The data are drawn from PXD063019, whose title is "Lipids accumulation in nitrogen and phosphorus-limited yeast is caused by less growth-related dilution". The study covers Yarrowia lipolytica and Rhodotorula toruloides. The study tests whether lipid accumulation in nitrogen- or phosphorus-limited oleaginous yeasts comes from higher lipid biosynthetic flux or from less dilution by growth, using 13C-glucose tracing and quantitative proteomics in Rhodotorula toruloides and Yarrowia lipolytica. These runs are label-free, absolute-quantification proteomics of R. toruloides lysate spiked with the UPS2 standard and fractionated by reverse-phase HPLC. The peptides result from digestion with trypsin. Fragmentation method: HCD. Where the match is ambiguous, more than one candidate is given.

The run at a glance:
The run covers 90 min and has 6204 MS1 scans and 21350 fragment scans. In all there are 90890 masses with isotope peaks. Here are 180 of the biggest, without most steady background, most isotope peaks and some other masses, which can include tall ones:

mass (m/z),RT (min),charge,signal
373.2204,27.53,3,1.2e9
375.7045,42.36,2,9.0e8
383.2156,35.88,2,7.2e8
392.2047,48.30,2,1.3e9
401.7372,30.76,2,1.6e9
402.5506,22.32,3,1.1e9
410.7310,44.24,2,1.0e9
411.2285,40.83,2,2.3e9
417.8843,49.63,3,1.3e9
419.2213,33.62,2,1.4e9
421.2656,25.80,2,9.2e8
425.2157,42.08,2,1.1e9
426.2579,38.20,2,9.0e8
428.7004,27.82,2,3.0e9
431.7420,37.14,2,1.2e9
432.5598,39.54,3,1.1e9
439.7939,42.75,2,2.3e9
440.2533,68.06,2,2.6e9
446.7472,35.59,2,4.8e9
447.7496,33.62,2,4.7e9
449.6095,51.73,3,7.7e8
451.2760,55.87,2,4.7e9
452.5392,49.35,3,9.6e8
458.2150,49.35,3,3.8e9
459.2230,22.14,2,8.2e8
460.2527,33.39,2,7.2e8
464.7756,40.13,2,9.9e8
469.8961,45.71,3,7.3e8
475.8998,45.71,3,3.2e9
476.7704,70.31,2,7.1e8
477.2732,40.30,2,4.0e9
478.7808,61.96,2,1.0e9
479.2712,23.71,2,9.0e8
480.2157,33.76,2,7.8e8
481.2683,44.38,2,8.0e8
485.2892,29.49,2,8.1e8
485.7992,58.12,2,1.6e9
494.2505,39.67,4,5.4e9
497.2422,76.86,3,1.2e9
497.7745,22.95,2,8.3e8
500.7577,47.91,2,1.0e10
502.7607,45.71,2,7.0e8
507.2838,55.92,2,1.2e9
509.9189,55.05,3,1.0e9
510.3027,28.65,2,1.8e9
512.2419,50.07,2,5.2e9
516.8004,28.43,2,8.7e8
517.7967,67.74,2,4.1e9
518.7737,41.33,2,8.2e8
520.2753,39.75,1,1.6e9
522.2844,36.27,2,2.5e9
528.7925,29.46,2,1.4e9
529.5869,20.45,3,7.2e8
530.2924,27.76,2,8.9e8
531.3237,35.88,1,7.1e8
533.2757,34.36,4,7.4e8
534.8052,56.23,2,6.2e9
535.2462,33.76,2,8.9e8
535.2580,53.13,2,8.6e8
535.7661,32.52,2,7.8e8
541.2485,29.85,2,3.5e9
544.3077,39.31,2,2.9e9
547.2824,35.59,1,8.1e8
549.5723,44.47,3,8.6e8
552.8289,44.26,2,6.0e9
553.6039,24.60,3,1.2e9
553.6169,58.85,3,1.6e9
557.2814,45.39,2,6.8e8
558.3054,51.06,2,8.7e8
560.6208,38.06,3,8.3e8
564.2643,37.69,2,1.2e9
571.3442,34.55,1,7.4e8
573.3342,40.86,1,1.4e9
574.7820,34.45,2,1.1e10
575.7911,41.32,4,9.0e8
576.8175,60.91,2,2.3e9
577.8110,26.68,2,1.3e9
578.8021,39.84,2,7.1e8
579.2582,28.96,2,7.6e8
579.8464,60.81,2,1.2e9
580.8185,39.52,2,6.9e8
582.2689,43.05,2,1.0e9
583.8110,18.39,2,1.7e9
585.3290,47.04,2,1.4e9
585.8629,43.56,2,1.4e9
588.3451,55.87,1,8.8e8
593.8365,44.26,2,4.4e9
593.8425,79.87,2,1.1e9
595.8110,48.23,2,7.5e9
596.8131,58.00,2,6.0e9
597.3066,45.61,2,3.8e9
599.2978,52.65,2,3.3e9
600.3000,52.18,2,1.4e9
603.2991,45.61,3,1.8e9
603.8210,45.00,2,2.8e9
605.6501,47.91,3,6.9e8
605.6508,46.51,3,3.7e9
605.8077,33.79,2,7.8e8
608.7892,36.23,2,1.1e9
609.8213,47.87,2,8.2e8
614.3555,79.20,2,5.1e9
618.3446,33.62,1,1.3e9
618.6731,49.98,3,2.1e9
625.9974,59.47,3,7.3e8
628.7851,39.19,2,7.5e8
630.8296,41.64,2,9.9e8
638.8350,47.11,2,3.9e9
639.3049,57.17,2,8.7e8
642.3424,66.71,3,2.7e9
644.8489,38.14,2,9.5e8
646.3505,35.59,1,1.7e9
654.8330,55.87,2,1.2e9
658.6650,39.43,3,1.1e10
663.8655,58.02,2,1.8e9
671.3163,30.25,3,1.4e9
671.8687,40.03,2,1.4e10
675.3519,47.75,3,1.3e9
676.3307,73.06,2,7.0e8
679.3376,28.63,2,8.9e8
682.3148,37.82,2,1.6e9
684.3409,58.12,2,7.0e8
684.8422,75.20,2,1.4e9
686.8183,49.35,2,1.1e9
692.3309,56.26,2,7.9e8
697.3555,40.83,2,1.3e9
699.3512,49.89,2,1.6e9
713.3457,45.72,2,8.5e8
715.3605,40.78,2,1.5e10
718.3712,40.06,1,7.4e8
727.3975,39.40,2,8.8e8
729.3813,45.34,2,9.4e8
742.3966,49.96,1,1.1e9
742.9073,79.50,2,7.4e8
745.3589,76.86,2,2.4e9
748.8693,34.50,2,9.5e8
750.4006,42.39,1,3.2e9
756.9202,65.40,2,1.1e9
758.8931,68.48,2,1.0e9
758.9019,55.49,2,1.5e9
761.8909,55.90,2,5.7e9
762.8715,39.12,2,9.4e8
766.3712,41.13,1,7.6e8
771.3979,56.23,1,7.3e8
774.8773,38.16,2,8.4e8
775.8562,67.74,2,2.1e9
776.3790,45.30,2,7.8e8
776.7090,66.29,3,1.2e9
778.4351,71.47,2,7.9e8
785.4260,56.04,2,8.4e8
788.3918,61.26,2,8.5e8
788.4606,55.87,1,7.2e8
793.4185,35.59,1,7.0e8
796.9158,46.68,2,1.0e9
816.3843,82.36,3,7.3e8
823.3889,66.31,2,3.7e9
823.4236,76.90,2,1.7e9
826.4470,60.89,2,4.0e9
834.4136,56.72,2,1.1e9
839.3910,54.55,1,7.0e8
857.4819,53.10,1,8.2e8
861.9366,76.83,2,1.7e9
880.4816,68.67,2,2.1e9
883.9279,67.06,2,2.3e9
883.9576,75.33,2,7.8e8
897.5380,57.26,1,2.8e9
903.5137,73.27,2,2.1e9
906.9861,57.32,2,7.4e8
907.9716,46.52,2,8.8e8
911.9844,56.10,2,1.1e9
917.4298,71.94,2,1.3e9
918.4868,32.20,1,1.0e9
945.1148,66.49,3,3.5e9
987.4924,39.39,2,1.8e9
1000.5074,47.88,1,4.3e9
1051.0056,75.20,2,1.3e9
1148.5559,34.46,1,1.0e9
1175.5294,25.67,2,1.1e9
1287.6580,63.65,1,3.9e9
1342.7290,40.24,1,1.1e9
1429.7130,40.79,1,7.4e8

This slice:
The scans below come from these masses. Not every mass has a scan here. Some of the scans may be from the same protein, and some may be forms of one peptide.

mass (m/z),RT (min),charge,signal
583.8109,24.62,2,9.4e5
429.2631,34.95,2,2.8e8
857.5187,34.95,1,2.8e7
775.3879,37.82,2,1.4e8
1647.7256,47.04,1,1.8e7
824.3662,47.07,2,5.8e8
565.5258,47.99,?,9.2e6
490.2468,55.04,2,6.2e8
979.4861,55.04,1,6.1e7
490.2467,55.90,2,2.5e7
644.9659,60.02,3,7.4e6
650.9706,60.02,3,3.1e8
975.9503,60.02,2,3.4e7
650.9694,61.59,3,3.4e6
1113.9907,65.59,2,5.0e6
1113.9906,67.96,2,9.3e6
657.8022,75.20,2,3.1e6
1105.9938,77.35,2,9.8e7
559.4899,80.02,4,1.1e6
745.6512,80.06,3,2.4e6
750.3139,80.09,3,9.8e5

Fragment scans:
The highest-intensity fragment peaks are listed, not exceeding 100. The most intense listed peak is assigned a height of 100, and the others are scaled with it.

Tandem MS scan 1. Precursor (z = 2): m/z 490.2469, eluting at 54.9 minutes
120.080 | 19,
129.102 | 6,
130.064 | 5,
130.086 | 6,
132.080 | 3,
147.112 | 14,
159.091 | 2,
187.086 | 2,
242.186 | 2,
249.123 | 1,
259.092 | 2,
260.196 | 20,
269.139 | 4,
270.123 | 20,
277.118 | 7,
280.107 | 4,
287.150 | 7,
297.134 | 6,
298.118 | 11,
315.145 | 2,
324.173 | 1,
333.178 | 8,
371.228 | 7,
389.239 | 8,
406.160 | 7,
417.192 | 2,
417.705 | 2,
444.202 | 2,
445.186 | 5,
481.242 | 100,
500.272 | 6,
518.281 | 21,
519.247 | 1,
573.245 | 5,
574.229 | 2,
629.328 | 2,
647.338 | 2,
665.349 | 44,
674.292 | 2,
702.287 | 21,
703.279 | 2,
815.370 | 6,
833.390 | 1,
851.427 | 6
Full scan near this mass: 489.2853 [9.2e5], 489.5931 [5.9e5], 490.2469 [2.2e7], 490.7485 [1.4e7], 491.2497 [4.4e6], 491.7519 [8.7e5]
Possible identities:
* QWFEEIK | 99%
From: Cytidine deaminase-like protein (FGENESH: predicted gene_2.450, A0A0K3CA69)
Assignments: 147.112 [y1], 260.196 [y2], 389.239 [y3], 518.281 [y4], 665.349 [y5], 333.178 [y5 2+], 851.427 [y6], 315.145 [b2], 129.102 [y1-H2O], 130.086 [y1-NH3], 242.186 [y2-H2O], 371.228 [y3-H2O], 500.272 [y4-H2O], 647.338 [y5-H2O], 324.173 [y5-H2O 2+], 417.705 [y6-NH3 2+], 297.134 [b2-H2O], 298.118 [b2-NH3], 444.202 [b3-H2O], 445.186 [b3-NH3], 573.245 [b4-H2O], 574.229 [b4-NH3], 702.287 [b5-H2O], 815.370 [b6-H2O], 287.150 [a2], 481.242 [precursor-H2O 2+], 249.123 [FE-CO internal], 259.092 [EE internal], 277.118 [FE internal], 406.160 [FEE internal], 519.247 [FEEI internal], 120.080 [immonium F], 159.091 [immonium W]

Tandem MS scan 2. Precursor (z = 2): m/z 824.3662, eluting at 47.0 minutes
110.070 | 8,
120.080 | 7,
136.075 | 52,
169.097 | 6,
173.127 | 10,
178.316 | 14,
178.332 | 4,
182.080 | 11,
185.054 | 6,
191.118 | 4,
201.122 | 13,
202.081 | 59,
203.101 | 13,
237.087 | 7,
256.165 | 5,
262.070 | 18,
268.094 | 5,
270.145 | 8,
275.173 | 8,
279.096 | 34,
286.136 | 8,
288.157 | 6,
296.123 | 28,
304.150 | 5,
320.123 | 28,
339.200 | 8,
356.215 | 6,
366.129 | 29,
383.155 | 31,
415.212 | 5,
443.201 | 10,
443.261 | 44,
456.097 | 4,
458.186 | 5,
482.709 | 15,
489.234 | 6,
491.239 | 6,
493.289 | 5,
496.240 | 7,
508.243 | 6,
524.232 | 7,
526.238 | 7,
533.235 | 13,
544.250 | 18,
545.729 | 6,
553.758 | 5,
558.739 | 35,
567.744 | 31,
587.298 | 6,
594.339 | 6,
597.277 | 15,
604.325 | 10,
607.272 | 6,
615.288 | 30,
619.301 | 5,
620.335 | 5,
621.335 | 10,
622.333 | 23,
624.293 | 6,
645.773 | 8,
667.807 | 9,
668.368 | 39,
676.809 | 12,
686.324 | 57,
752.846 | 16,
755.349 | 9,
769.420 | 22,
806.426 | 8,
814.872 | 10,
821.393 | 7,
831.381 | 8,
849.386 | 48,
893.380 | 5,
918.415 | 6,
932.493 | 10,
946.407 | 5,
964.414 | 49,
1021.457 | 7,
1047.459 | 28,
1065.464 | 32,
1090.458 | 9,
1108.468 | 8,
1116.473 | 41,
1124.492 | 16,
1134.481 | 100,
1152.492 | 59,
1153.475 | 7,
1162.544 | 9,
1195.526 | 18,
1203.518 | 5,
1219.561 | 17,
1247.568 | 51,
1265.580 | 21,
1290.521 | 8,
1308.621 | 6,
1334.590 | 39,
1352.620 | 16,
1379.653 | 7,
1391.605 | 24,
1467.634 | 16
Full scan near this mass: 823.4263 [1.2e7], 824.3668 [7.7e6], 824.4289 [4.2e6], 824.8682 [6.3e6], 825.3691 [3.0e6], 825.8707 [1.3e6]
Possible identities:
* AFSHTAAYDTSISNY | 99%
From: Cytidine deaminase-like protein (FGENESH: predicted gene_2.450, A0A0K3CA69)
Assignments: 182.080 [y1], 296.123 [y2], 383.155 [y3], 496.240 [y4], 443.201 [b4], 544.250 [b5], 615.288 [b6], 686.324 [b7], 849.386 [b8], 964.414 [b9], 482.709 [b9 2+], 1065.464 [b10], 533.235 [b10 2+], 1152.492 [b11], 1265.580 [b12], 1352.620 [b13], 676.809 [b13 2+], 279.096 [y2-NH3], 366.129 [y3-NH3], 526.238 [b5-H2O], 597.277 [b6-H2O], 831.381 [b8-H2O], 946.407 [b9-H2O], 1047.459 [b10-H2O], 524.232 [b10-H2O 2+], 1134.481 [b11-H2O], 567.744 [b11-H2O 2+], 1247.568 [b12-H2O], 624.293 [b12-H2O 2+], 1334.590 [b13-H2O], 667.807 [b13-H2O 2+], 191.118 [a2], 821.393 [a8], 1124.492 [a11], 173.127 [SI-CO internal], 201.122 [SI internal], 202.081 [SN internal], 270.145 [SIS-H2O internal], 288.157 [SIS internal], 110.070 [immonium H], 120.080 [immonium F], 136.075 [immonium Y]

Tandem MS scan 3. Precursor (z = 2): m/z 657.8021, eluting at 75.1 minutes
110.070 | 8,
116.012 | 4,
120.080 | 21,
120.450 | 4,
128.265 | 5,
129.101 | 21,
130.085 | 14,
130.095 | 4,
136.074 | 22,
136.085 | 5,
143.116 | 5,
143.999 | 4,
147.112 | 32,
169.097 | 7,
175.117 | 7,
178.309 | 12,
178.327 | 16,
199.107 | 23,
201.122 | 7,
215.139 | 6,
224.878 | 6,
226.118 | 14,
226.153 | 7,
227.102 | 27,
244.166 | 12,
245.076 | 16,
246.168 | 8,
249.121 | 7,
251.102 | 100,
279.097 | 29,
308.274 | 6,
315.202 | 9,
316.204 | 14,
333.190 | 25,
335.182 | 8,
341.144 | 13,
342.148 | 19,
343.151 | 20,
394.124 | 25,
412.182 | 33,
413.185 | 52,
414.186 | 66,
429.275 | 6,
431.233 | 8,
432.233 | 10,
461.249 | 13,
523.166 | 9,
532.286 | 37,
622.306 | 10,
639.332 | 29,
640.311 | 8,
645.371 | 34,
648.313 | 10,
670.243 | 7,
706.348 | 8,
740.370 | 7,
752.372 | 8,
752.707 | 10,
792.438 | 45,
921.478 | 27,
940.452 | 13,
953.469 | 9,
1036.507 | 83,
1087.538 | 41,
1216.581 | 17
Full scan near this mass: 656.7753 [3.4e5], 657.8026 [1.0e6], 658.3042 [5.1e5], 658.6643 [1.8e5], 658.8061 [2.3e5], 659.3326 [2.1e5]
Possible identities:
* DYDEFLAQWK | 99%
From: Cytidine deaminase-like protein (FGENESH: predicted gene_2.450, A0A0K3CA69)
Assignments: 147.112 [y1], 333.190 [y2], 461.249 [y3], 532.286 [y4], 645.371 [y5], 792.438 [y6], 921.478 [y7], 1036.507 [y8], 279.097 [b2], 394.124 [b3], 523.166 [b4], 129.101 [y1-H2O], 130.085 [y1-NH3], 251.102 [a2], 245.076 [DE internal], 120.080 [immonium F], 136.074 [immonium Y]

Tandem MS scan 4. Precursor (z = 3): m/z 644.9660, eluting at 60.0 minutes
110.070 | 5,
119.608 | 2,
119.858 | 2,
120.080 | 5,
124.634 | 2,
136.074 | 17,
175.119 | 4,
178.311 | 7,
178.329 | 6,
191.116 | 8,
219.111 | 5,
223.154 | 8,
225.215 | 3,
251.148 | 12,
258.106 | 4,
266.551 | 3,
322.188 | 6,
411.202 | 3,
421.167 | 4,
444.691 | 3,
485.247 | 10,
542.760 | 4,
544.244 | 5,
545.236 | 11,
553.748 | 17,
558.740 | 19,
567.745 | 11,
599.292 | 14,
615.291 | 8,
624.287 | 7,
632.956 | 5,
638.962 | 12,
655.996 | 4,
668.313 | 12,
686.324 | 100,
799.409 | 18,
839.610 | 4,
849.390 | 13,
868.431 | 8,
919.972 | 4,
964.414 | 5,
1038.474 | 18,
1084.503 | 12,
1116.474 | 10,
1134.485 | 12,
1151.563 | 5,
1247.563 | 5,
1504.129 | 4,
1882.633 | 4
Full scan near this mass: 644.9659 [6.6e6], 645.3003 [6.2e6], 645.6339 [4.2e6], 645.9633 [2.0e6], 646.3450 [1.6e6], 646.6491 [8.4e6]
Relative to scan 2, the neutral mass is about 285.16 Da heavier. Shared peaks include scan 2's b5, b6, b7, b8 and b9.
Possible identities:
* AFSHTAAYDTS[Dehydrated]ISNYFR | 80%
* AFSHTAAYDT[Dehydrated]SISNYFR | 5%
From: Cytidine deaminase-like protein (FGENESH: predicted gene_2.450, A0A0K3CA69)
Assignments for the first candidate: 175.119 [y1], 322.188 [y2], 485.247 [y3], 599.292 [y4], 799.409 [y6], 868.431 [y7], 1084.503 [y9], 542.760 [y9 2+], 219.111 [b2], 544.244 [b5], 615.291 [b6], 686.324 [b7], 849.390 [b8], 964.414 [b9], 1134.485 [b11], 567.745 [b11 2+], 1247.563 [b12], 624.287 [b12 2+], 668.313 [b7-H2O], 1116.474 [b11-H2O], 558.740 [b11-H2O 2+], 191.116 [a2], 638.962 [precursor-H2O 3+], 110.070 [immonium H], 120.080 [immonium F], 136.074 [immonium Y]

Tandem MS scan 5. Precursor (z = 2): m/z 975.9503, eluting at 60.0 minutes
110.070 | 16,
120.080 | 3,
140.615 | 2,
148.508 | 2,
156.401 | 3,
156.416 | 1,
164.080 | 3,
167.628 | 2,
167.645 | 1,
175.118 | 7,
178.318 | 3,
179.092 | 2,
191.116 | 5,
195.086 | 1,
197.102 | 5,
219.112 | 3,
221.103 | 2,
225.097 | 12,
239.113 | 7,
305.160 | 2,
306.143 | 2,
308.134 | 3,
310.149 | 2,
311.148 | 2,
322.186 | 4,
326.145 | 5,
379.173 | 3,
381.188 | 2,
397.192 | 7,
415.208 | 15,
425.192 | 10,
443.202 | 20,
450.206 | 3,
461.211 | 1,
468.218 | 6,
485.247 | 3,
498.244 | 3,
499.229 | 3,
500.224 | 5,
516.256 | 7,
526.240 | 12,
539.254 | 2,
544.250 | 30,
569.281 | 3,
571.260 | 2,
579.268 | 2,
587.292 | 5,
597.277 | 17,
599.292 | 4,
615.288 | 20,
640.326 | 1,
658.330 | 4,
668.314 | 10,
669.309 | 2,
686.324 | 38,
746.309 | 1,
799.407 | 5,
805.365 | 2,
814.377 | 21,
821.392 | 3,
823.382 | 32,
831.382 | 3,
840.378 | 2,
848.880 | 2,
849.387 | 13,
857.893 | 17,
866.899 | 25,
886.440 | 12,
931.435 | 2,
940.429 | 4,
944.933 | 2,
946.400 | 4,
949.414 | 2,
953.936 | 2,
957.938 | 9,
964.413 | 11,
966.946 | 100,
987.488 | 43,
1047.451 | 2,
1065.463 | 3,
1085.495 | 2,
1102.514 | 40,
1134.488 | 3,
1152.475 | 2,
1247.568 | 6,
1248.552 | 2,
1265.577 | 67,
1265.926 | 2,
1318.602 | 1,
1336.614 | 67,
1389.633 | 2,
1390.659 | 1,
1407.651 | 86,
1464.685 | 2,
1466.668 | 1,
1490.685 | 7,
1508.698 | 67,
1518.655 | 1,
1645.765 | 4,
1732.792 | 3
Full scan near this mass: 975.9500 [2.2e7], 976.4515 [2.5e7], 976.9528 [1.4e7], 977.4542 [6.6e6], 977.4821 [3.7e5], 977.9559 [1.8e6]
Compared with scan 2, the neutral mass is about 303.17 Da heavier. The peaks in common include scan 2's b4, b5, b6, b7, b8, b9, b10 and b12. Moved by the same mass: scan 2's y1 to 485.247 (y3 here), y2 to 599.292 (y4 here), y4 to 799.407 (y6 here).
Possible identities:
* AFSHTAAYDTSISNYFR | 99%
From: Cytidine deaminase-like protein (FGENESH: predicted gene_2.450, A0A0K3CA69)
Assignments: 175.118 [y1], 322.186 [y2], 485.247 [y3], 599.292 [y4], 799.407 [y6], 886.440 [y7], 987.488 [y8], 1102.514 [y9], 1336.614 [y11], 1407.651 [y12], 1508.698 [y13], 1645.765 [y14], 823.382 [y14 2+], 1732.792 [y15], 866.899 [y15 2+], 940.429 [y16 2+], 219.112 [b2], 306.143 [b3], 443.202 [b4], 544.250 [b5], 615.288 [b6], 686.324 [b7], 849.387 [b8], 964.413 [b9], 1065.463 [b10], 1265.577 [b12], 305.160 [y2-NH3], 468.218 [y3-NH3], 1085.495 [y9-NH3], 1248.552 [y10-NH3], 1318.602 [y11-H2O], 1389.633 [y12-H2O], 1490.685 [y13-H2O], 814.377 [y14-H2O 2+], 857.893 [y15-H2O 2+], 931.435 [y16-H2O 2+], 526.240 [b5-H2O], 597.277 [b6-H2O], 668.314 [b7-H2O], 831.382 [b8-H2O], 946.400 [b9-H2O], 1047.451 [b10-H2O], 1134.488 [b11-H2O], 1247.568 [b12-H2O], 191.116 [a2], 415.208 [a4], 516.256 [a5], 587.292 [a6], 658.330 [a7], 821.392 [a8], 966.946 [precursor-H2O 2+], 197.102 [SH-CO internal], 221.103 [HT-H2O internal], 225.097 [SH internal], 239.113 [HT internal], 308.134 [SHT-H2O internal], 310.149 [HTA internal], 326.145 [SHT internal], 381.188 [HTAA internal], 110.070 [immonium H], 120.080 [immonium F]

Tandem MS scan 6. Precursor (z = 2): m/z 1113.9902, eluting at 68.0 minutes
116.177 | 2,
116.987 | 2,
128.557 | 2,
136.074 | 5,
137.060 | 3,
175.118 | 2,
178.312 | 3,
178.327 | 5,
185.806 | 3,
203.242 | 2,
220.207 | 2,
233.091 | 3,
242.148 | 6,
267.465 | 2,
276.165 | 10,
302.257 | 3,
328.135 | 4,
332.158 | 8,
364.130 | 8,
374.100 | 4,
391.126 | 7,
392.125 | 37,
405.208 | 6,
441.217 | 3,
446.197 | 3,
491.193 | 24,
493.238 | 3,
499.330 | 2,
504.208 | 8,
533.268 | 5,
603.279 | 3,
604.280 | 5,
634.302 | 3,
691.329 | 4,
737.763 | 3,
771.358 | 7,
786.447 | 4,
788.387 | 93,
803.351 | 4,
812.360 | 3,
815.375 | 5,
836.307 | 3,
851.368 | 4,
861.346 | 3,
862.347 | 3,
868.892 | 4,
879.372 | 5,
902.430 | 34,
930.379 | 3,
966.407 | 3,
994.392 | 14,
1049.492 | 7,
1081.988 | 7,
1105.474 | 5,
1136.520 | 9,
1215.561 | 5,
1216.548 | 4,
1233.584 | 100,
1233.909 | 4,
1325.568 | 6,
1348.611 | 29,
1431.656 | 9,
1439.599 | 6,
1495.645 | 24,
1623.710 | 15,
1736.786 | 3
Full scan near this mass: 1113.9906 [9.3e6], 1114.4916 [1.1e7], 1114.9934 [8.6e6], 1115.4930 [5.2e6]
Possible identities:
* YC[Nethylmaleimide]VLQM[Oxidation]DPSFNPGTQETR | 99%
From: Cytidine deaminase-like protein (FGENESH: predicted gene_2.450, A0A0K3CA69)
Assignments: 175.118 [y1], 276.165 [y2], 405.208 [y3], 533.268 [y4], 691.329 [y6], 788.387 [y7], 902.430 [y8], 1049.492 [y9], 1136.520 [y10], 1233.584 [y11], 1348.611 [y12], 1495.645 [y13], 1623.710 [y14], 812.360 [y14 2+], 1736.786 [y15], 868.892 [y15 2+], 392.125 [b2], 491.193 [b3], 604.280 [b4], 879.372 [b6], 994.392 [b7], 1325.568 [b10], 1439.599 [b11], 771.358 [y7-NH3], 1215.561 [y11-H2O], 1216.548 [y11-NH3], 1431.656 [y13-CH4SO], 803.351 [y14-H2O 2+], 815.375 [b6-CH4SO], 862.347 [b6-NH3], 364.130 [a2], 966.407 [a7], 1081.988 [precursor-CH4SO 2+], 1105.474 [precursor-NH3 2+], 242.148 [LQ internal], 332.158 [PSF internal], 391.126 [QM[Oxidation]D internal], 441.217 [C[Nethylmaleimide]VL internal], 504.208 [LQM[Oxidation]D internal], 136.074 [immonium Y]

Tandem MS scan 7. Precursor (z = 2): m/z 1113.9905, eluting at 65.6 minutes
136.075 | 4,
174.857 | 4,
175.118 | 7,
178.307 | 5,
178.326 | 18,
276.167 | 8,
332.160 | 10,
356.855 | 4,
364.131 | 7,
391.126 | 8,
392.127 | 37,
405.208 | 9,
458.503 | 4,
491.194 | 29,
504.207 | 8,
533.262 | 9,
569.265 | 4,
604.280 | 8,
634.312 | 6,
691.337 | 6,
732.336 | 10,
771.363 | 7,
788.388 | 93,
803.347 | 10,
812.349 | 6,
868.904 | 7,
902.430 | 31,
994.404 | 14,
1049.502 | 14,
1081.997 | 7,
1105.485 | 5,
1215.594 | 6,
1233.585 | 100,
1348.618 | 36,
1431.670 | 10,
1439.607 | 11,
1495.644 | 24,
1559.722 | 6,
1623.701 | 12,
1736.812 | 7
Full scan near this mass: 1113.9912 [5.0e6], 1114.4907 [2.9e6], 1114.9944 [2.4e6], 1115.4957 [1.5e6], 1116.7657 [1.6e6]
The same precursor as scan 6, but 2 min earlier. The peaks in common include scan 6's y9, y11, y12, y13, y14, y14 2+, y15 and y15 2+.
Possible identities:
* YC[Nethylmaleimide]VLQM[Oxidation]DPSFNPGTQETR | 99%
From: Cytidine deaminase-like protein (FGENESH: predicted gene_2.450, A0A0K3CA69)
Assignments: 175.118 [y1], 276.167 [y2], 405.208 [y3], 533.262 [y4], 634.312 [y5], 691.337 [y6], 788.388 [y7], 902.430 [y8], 1049.502 [y9], 1233.585 [y11], 1348.618 [y12], 1495.644 [y13], 1623.701 [y14], 812.349 [y14 2+], 1736.812 [y15], 868.904 [y15 2+], 392.127 [b2], 491.194 [b3], 604.280 [b4], 732.336 [b5], 994.404 [b7], 1439.607 [b11], 771.363 [y7-NH3], 1215.594 [y11-H2O], 803.347 [y14-H2O 2+], 364.131 [a2], 1081.997 [precursor-CH4SO 2+], 1105.485 [precursor-NH3 2+], 332.160 [PSF internal], 391.126 [QM[Oxidation]D internal], 136.075 [immonium Y]

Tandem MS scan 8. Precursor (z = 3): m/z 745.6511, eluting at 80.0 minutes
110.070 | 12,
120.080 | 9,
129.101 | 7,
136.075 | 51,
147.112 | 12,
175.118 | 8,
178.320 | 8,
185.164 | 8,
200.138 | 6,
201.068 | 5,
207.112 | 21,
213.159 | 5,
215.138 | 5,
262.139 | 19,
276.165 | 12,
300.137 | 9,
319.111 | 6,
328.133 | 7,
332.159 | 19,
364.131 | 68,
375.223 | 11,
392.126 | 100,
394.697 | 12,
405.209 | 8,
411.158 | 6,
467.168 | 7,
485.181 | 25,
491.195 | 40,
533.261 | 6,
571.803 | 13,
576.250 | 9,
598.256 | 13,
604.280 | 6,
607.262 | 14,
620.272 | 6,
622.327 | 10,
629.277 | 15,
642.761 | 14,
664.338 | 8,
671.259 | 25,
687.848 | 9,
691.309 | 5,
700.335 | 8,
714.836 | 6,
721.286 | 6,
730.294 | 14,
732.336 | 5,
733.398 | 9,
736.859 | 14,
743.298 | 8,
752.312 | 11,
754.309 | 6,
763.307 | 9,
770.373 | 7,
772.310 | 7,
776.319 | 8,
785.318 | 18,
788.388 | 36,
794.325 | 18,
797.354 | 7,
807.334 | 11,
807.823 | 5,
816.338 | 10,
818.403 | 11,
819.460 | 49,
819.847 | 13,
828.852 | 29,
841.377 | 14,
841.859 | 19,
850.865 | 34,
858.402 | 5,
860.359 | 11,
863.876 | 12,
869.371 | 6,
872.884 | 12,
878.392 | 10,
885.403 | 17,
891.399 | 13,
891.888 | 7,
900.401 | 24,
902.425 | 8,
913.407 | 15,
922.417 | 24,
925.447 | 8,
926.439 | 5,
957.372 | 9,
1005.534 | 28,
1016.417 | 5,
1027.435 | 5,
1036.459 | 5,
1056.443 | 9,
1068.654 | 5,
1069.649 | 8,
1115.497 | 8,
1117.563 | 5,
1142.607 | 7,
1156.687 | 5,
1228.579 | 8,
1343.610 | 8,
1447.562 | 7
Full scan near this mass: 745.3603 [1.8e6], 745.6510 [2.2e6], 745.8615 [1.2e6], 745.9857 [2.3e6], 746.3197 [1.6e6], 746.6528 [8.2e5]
Against scan 7, this peptide measures about 7.97 Da heavier. Recurring here: scan 7's b4, b5, y1, y2, y3, y4, y7 and y8. Shifted by that mass, divided by the ion's charge: scan 7's b11 to 1447.562, y14 2+ to 816.338, y15 2+ to 872.884.
Possible identities:
* YC[Nethylmaleimide]VLQMDPSFNPGTQETR with an aluminium ion in place of three protons (+23.958 Da); the site is not settled | 90%
From: Cytidine deaminase-like protein (FGENESH: predicted gene_2.450, A0A0K3CA69)
Assignments: 175.118 [y1], 276.165 [y2], 405.209 [y3], 533.261 [y4], 788.388 [y7], 394.697 [y7 2+], 902.425 [y8], 752.312 [y13 2+], 816.338 [y14 2+], 872.884 [y15 2+], 922.417 [y16 2+], 392.126 [b2], 491.195 [b3], 604.280 [b4], 732.336 [b5], 1447.562 [b11], 770.373 [y7-H2O], 885.403 [y8-NH3], 743.298 [y13-H2O 2+], 807.334 [y14-H2O 2+], 807.823 [y14-NH3 2+], 863.876 [y15-H2O 2+], 913.407 [y16-H2O 2+], 1027.435 [y17-H2O 2+], 364.131 [a2], 332.159 [PSF internal], 120.080 [immonium F], 136.075 [immonium Y]

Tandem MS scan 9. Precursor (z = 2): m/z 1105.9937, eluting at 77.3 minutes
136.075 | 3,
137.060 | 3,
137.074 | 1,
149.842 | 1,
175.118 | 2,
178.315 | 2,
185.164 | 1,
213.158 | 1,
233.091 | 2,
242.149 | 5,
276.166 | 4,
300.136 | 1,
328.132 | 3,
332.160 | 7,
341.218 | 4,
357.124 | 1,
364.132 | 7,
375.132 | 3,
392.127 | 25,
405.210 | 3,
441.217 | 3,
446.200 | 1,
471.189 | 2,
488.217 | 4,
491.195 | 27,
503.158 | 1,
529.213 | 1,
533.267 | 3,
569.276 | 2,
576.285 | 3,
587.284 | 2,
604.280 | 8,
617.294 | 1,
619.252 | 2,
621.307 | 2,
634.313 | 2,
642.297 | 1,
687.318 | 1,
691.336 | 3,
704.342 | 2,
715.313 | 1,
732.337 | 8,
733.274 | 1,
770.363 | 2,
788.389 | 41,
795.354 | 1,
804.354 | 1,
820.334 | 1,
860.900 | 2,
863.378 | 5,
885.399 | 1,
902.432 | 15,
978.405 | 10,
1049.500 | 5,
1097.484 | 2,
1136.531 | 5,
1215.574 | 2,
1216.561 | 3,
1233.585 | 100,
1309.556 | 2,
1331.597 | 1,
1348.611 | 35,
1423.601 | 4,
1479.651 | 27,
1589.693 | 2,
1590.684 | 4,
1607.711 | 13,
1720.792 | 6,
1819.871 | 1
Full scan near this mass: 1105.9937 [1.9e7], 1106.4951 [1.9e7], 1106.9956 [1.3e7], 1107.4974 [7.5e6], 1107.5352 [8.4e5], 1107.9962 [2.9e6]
Compared with scan 6, the neutral mass is about 15.99 Da lighter. Shared peaks include that scan's y4, y6, y7, y8, y9, y10, y11 and y12. Shifted by that mass: that scan's b6 to 863.378, b7 to 978.405, b10 to 1309.556, b11 to 1423.601, y13 to 1479.651.
Possible identities:
* YC[Nethylmaleimide]VLQMDPSFNPGTQETR | 99%
From: Cytidine deaminase-like protein (FGENESH: predicted gene_2.450, A0A0K3CA69)
Assignments: 175.118 [y1], 276.166 [y2], 405.210 [y3], 533.267 [y4], 634.313 [y5], 691.336 [y6], 788.389 [y7], 902.432 [y8], 1049.500 [y9], 1136.531 [y10], 1233.585 [y11], 617.294 [y11 2+], 1348.611 [y12], 1479.651 [y13], 1607.711 [y14], 804.354 [y14 2+], 1720.792 [y15], 860.900 [y15 2+], 1819.871 [y16], 392.127 [b2], 491.195 [b3], 604.280 [b4], 732.337 [b5], 863.378 [b6], 978.405 [b7], 1309.556 [b10], 1423.601 [b11], 885.399 [y8-NH3], 1215.574 [y11-H2O], 1216.561 [y11-NH3], 1589.693 [y14-H2O], 1590.684 [y14-NH3], 795.354 [y14-H2O 2+], 715.313 [b5-NH3], 364.132 [a2], 576.285 [a4], 704.342 [a5], 1097.484 [precursor-NH3 2+], 185.164 [VL-CO internal], 213.158 [VL internal], 242.149 [LQ internal], 300.136 [C[Nethylmaleimide]V-CO internal], 328.132 [C[Nethylmaleimide]V internal], 332.160 [PSF internal], 341.218 [VLQ internal], 375.132 [QMD internal], 441.217 [C[Nethylmaleimide]VL internal], 446.200 [PSFN internal], 488.217 [LQMD internal], 569.276 [C[Nethylmaleimide]VLQ internal], 136.075 [immonium Y]

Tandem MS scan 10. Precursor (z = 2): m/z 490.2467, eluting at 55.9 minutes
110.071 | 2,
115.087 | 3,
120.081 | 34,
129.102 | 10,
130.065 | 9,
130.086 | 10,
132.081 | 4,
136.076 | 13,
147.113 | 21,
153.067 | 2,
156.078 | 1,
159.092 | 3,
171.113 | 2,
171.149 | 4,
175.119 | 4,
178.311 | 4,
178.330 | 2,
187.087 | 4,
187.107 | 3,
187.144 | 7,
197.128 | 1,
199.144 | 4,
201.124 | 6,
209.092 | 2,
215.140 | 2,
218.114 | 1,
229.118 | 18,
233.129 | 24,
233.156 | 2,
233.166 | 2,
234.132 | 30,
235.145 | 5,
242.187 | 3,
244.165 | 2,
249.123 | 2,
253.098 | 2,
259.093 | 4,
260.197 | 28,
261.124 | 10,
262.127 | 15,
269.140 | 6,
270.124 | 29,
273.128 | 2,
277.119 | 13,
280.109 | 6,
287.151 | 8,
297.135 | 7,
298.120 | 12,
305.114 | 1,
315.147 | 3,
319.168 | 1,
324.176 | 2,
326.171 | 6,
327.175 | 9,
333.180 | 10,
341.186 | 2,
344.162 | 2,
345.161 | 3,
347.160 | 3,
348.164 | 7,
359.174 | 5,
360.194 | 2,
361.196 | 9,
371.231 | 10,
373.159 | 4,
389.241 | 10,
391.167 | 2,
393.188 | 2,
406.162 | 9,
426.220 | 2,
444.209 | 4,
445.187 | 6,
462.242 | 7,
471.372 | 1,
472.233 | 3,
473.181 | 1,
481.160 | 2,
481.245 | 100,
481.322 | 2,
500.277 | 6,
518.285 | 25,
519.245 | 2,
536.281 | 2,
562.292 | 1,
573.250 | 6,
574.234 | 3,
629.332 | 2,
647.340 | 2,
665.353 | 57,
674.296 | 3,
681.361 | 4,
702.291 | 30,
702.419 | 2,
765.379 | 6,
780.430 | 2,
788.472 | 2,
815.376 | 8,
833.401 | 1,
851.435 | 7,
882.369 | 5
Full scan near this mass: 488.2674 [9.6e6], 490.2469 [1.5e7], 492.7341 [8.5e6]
Same precursor as scan 1. The peaks in common include that scan's b2, y1, y2, y3, y4, y5, y5 2+ and y6.
Possible identities:
* QWFEEIK | 99%
From: Cytidine deaminase-like protein (FGENESH: predicted gene_2.450, A0A0K3CA69)
Assignments: 147.113 [y1], 260.197 [y2], 389.241 [y3], 518.285 [y4], 665.353 [y5], 333.180 [y5 2+], 851.435 [y6], 426.220 [y6 2+], 315.147 [b2], 129.102 [y1-H2O], 130.086 [y1-NH3], 242.187 [y2-H2O], 371.231 [y3-H2O], 500.277 [y4-H2O], 647.340 [y5-H2O], 324.176 [y5-H2O 2+], 297.135 [b2-H2O], 298.120 [b2-NH3], 444.209 [b3-H2O], 445.187 [b3-NH3], 573.250 [b4-H2O], 574.234 [b4-NH3], 702.291 [b5-H2O], 815.376 [b6-H2O], 287.151 [a2], 481.245 [precursor-H2O 2+], 249.123 [FE-CO internal], 259.093 [EE internal], 277.119 [FE internal], 406.162 [FEE internal], 519.245 [FEEI internal], 120.081 [immonium F], 159.092 [immonium W]

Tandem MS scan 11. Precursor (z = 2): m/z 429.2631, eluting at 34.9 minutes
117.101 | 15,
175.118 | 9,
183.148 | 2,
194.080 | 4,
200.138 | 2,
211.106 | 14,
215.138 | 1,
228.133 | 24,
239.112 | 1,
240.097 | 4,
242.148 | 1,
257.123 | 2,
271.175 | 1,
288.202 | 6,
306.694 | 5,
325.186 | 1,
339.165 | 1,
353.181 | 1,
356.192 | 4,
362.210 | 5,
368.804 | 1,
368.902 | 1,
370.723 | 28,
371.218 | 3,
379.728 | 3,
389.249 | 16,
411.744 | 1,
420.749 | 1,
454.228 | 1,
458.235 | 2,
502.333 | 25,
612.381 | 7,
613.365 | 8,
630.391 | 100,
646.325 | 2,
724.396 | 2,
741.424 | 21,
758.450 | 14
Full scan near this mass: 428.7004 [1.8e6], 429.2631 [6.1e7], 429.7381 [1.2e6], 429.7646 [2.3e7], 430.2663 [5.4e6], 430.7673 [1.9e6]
Possible identities:
* VQQLTLR | 99%
From: Cytidine deaminase-like protein (FGENESH: predicted gene_2.450, A0A0K3CA69)
Assignments: 175.118 [y1], 288.202 [y2], 389.249 [y3], 502.333 [y4], 630.391 [y5], 758.450 [y6], 379.728 [y6 2+], 228.133 [b2], 356.192 [b3], 271.175 [y2-NH3], 612.381 [y5-H2O], 613.365 [y5-NH3], 306.694 [y5-H2O 2+], 741.424 [y6-NH3], 370.723 [y6-H2O 2+], 371.218 [y6-NH3 2+], 211.106 [b2-NH3], 339.165 [b3-NH3], 200.138 [a2], 420.749 [precursor-NH3 2+], 215.138 [LT internal], 242.148 [QL internal], 257.123 [QQ internal]

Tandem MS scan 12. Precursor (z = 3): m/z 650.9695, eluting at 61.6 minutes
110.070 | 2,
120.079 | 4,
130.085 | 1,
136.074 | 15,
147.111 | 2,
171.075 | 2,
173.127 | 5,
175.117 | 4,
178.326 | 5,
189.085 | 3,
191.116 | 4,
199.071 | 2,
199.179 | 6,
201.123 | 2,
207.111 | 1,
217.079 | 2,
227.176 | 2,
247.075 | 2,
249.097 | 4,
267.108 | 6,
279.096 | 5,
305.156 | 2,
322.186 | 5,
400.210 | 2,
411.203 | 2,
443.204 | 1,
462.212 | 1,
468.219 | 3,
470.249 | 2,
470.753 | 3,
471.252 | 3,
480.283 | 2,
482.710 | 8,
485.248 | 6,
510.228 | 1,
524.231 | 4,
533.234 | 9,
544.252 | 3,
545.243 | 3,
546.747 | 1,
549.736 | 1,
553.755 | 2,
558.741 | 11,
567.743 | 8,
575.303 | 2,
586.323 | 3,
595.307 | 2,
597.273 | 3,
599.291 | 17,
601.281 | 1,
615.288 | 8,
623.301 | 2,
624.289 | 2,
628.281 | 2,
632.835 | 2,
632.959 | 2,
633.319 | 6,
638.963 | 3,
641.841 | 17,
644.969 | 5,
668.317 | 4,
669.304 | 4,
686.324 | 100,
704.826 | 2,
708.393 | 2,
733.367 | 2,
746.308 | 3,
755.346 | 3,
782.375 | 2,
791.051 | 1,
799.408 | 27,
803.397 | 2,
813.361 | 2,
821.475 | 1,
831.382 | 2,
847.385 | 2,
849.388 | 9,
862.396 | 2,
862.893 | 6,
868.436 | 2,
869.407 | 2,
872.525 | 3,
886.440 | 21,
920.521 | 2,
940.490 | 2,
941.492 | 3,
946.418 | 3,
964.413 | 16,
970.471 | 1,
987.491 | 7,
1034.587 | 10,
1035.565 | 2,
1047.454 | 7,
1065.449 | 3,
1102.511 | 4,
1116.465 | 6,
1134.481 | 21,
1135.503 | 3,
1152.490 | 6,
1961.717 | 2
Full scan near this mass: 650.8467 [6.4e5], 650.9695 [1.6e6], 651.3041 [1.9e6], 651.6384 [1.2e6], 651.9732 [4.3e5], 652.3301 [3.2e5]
The same neutral mass as scan 5, at another charge, but 2 min later. Shared peaks include scan 5's y1, y2, y3, y4, y6, y7, y8 and y9.
Possible identities:
* AFSHTAAYDTSISNYFR | 99%
From: Cytidine deaminase-like protein (FGENESH: predicted gene_2.450, A0A0K3CA69)
Assignments: 175.117 [y1], 322.186 [y2], 485.248 [y3], 599.291 [y4], 799.408 [y6], 400.210 [y6 2+], 886.440 [y7], 987.491 [y8], 1102.511 [y9], 443.204 [b4], 544.252 [b5], 615.288 [b6], 686.324 [b7], 849.388 [b8], 964.413 [b9], 482.710 [b9 2+], 1065.449 [b10], 533.234 [b10 2+], 1152.490 [b11], 305.156 [y2-NH3], 468.219 [y3-NH3], 669.304 [y5-NH3], 782.375 [y6-NH3], 868.436 [y7-H2O], 869.407 [y7-NH3], 970.471 [y8-NH3], 597.273 [b6-H2O], 668.317 [b7-H2O], 831.382 [b8-H2O], 1047.454 [b10-H2O], 524.231 [b10-H2O 2+], 1134.481 [b11-H2O], 567.743 [b11-H2O 2+], 624.289 [b12-H2O 2+], 191.116 [a2], 644.969 [precursor-H2O 3+], 171.075 [TS-H2O internal], 173.127 [SI-CO internal], 189.085 [TS internal], 199.071 [DT-H2O internal], 201.123 [SI internal], 217.079 [DT internal], 279.096 [YD internal], 110.070 [immonium H], 120.079 [immonium F], 136.074 [immonium Y]

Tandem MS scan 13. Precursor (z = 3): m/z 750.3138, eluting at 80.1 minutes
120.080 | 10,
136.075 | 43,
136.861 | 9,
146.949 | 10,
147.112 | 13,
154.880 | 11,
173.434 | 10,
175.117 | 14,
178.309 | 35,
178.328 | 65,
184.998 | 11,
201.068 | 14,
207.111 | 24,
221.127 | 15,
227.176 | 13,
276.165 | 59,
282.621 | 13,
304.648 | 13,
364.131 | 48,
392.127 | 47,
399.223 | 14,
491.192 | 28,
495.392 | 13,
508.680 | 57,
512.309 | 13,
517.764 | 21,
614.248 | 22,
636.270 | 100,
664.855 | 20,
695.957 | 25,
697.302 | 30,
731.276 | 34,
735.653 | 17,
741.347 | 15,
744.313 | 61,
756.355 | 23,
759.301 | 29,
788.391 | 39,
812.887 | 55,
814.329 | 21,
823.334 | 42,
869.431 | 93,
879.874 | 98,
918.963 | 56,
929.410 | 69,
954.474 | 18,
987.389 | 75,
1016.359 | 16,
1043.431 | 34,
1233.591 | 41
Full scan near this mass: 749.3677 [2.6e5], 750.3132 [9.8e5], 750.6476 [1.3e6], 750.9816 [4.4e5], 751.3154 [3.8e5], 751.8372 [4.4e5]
Relative to scan 9, the neutral mass is about 37.95 Da heavier. The peaks in common include scan 9's b2, b3, y1, y2, y7 and y11. Moved by the same mass, divided by the ion's charge: scan 9's b7 to 1016.359, y14 2+ to 823.334, y15 2+ to 879.874.
Possible identities:
* YC[Nethylmaleimide]VLQMDPSFNPGTQETR and a calcium ion in place of two protons (+37.947 Da), position not fixed by the fragments | 90%
From: Cytidine deaminase-like protein (FGENESH: predicted gene_2.450, A0A0K3CA69)
Assignments: 175.117 [y1], 276.165 [y2], 788.391 [y7], 1233.591 [y11], 759.301 [y13 2+], 823.334 [y14 2+], 879.874 [y15 2+], 929.410 [y16 2+], 1043.431 [y17 2+], 695.957 [y17 3+], 392.127 [b2], 491.192 [b3], 1016.359 [b7], 814.329 [y14-H2O 2+], 364.131 [a2], 744.313 [precursor-H2O 3+], 120.080 [immonium F], 136.075 [immonium Y]

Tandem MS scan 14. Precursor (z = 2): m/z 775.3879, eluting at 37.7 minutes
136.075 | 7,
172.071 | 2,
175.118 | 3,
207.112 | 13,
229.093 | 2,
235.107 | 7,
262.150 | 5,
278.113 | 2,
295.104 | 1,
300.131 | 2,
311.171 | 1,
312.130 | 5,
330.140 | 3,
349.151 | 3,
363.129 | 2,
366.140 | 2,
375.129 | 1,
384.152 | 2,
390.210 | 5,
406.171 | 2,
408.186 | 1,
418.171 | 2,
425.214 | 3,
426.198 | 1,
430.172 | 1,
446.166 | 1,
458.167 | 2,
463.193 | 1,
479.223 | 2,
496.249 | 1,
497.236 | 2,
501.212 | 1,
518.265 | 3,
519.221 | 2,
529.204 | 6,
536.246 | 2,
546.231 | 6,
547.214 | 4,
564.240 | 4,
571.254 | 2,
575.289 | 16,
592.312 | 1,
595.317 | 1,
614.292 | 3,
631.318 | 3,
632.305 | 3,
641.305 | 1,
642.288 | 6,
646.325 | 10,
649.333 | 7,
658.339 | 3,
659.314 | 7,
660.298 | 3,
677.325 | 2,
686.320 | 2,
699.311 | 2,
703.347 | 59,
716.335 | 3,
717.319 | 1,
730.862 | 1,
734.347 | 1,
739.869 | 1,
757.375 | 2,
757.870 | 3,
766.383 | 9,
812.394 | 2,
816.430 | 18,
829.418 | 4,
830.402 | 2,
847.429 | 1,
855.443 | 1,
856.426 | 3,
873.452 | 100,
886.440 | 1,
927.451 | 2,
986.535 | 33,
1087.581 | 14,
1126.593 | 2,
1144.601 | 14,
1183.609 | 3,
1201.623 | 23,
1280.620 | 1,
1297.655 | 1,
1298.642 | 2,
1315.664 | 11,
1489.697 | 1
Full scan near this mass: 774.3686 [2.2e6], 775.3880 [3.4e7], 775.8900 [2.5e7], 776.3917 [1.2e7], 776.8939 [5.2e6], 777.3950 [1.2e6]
Possible identities:
* AYNGGTIGLGAGQQSR | 99%
From: Cytidine deaminase-like protein (FGENESH: predicted gene_2.450, A0A0K3CA69)
Assignments: 175.118 [y1], 262.150 [y2], 390.210 [y3], 518.265 [y4], 575.289 [y5], 646.325 [y6], 703.347 [y7], 816.430 [y8], 873.452 [y9], 986.535 [y10], 1087.581 [y11], 1144.601 [y12], 1201.623 [y13], 1315.664 [y14], 658.339 [y14 2+], 739.869 [y15 2+], 235.107 [b2], 349.151 [b3], 406.171 [b4], 463.193 [b5], 564.240 [b6], 677.325 [b7], 734.347 [b8], 847.429 [b9], 686.320 [y7-NH3], 855.443 [y9-H2O], 856.426 [y9-NH3], 1126.593 [y12-H2O], 1183.609 [y13-H2O], 592.312 [y13-H2O 2+], 1297.655 [y14-H2O], 1298.642 [y14-NH3], 649.333 [y14-H2O 2+], 730.862 [y15-H2O 2+], 446.166 [b5-NH3], 546.231 [b6-H2O], 547.214 [b6-NH3], 659.314 [b7-H2O], 660.298 [b7-NH3], 716.335 [b8-H2O], 717.319 [b8-NH3], 829.418 [b9-H2O], 830.402 [b9-NH3], 886.440 [b10-H2O], 207.112 [a2], 536.246 [a6], 766.383 [precursor-H2O 2+], 172.071 [NG internal], 229.093 [NGG internal], 278.113 [YN internal], 330.140 [NGGT internal], 136.075 [immonium Y]

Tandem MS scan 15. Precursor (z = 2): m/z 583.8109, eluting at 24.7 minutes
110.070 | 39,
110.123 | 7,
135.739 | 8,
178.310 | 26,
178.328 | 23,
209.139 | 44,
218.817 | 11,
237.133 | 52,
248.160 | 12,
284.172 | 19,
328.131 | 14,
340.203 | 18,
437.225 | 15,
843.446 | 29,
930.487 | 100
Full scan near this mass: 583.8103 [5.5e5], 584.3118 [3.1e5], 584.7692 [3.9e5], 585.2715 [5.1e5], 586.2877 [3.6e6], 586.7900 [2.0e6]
Possible identities:
* HVSPAGAAVETK | 90%
From: Cytidine deaminase-like protein (FGENESH: predicted gene_2.450, A0A0K3CA69)
Assignments: 248.160 [y2], 843.446 [y9], 930.487 [y10], 237.133 [b2], 209.139 [a2], 110.070 [immonium H]

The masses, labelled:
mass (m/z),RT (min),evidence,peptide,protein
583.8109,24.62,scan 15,HVSPAGAAVETK,Cytidine deaminase-like protein (A0A0K3CA69)
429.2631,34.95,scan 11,VQQLTLR,Cytidine deaminase-like protein (A0A0K3CA69)
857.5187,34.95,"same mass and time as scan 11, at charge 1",VQQLTLR,Cytidine deaminase-like protein (A0A0K3CA69)
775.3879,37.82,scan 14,AYNGGTIGLGAGQQSR,Cytidine deaminase-like protein (A0A0K3CA69)
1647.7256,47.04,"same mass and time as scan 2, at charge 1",AFSHTAAYDTSISNY,Cytidine deaminase-like protein (A0A0K3CA69)
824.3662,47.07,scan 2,AFSHTAAYDTSISNY,Cytidine deaminase-like protein (A0A0K3CA69)
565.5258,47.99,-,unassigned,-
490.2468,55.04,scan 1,QWFEEIK,Cytidine deaminase-like protein (A0A0K3CA69)
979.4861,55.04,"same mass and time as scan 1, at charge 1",QWFEEIK,Cytidine deaminase-like protein (A0A0K3CA69)
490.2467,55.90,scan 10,QWFEEIK,Cytidine deaminase-like protein (A0A0K3CA69)
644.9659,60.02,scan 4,AFSHTAAYDTS[Dehydrated]ISNYFR (site uncertain),Cytidine deaminase-like protein (A0A0K3CA69)
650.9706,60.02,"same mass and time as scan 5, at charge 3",AFSHTAAYDTSISNYFR,Cytidine deaminase-like protein (A0A0K3CA69)
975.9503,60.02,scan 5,AFSHTAAYDTSISNYFR,Cytidine deaminase-like protein (A0A0K3CA69)
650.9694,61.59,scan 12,AFSHTAAYDTSISNYFR,Cytidine deaminase-like protein (A0A0K3CA69)
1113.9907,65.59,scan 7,YC[Nethylmaleimide]VLQM[Oxidation]DPSFNPGTQETR,Cytidine deaminase-like protein (A0A0K3CA69)
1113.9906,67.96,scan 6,YC[Nethylmaleimide]VLQM[Oxidation]DPSFNPGTQETR,Cytidine deaminase-like protein (A0A0K3CA69)
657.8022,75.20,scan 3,DYDEFLAQWK,Cytidine deaminase-like protein (A0A0K3CA69)
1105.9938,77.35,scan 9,YC[Nethylmaleimide]VLQMDPSFNPGTQETR,Cytidine deaminase-like protein (A0A0K3CA69)
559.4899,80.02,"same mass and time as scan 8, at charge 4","YC[Nethylmaleimide]VLQMDPSFNPGTQETR plus an aluminium ion in place of three protons (+23.958 Da), site not determined",Cytidine deaminase-like protein (A0A0K3CA69)
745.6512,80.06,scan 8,"YC[Nethylmaleimide]VLQMDPSFNPGTQETR plus an aluminium ion in place of three protons (+23.958 Da), site not determined",Cytidine deaminase-like protein (A0A0K3CA69)
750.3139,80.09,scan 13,"YC[Nethylmaleimide]VLQMDPSFNPGTQETR and a calcium ion in place of two protons (+37.947 Da), position not fixed by the fragments",Cytidine deaminase-like protein (A0A0K3CA69)

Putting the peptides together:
- Scans 1, 2, 3, 4, 5, 6, 7, 8, 9, 10, 11, 12, 13, 14 and 15: 8 peptides of Cytidine deaminase-like protein (FGENESH: predicted gene_2.450, A0A0K3CA69). These scans cover residues 153-162, 180-196, 220-226, 288-299, 382-399, 456-471 and 552-558 of its 619 residues.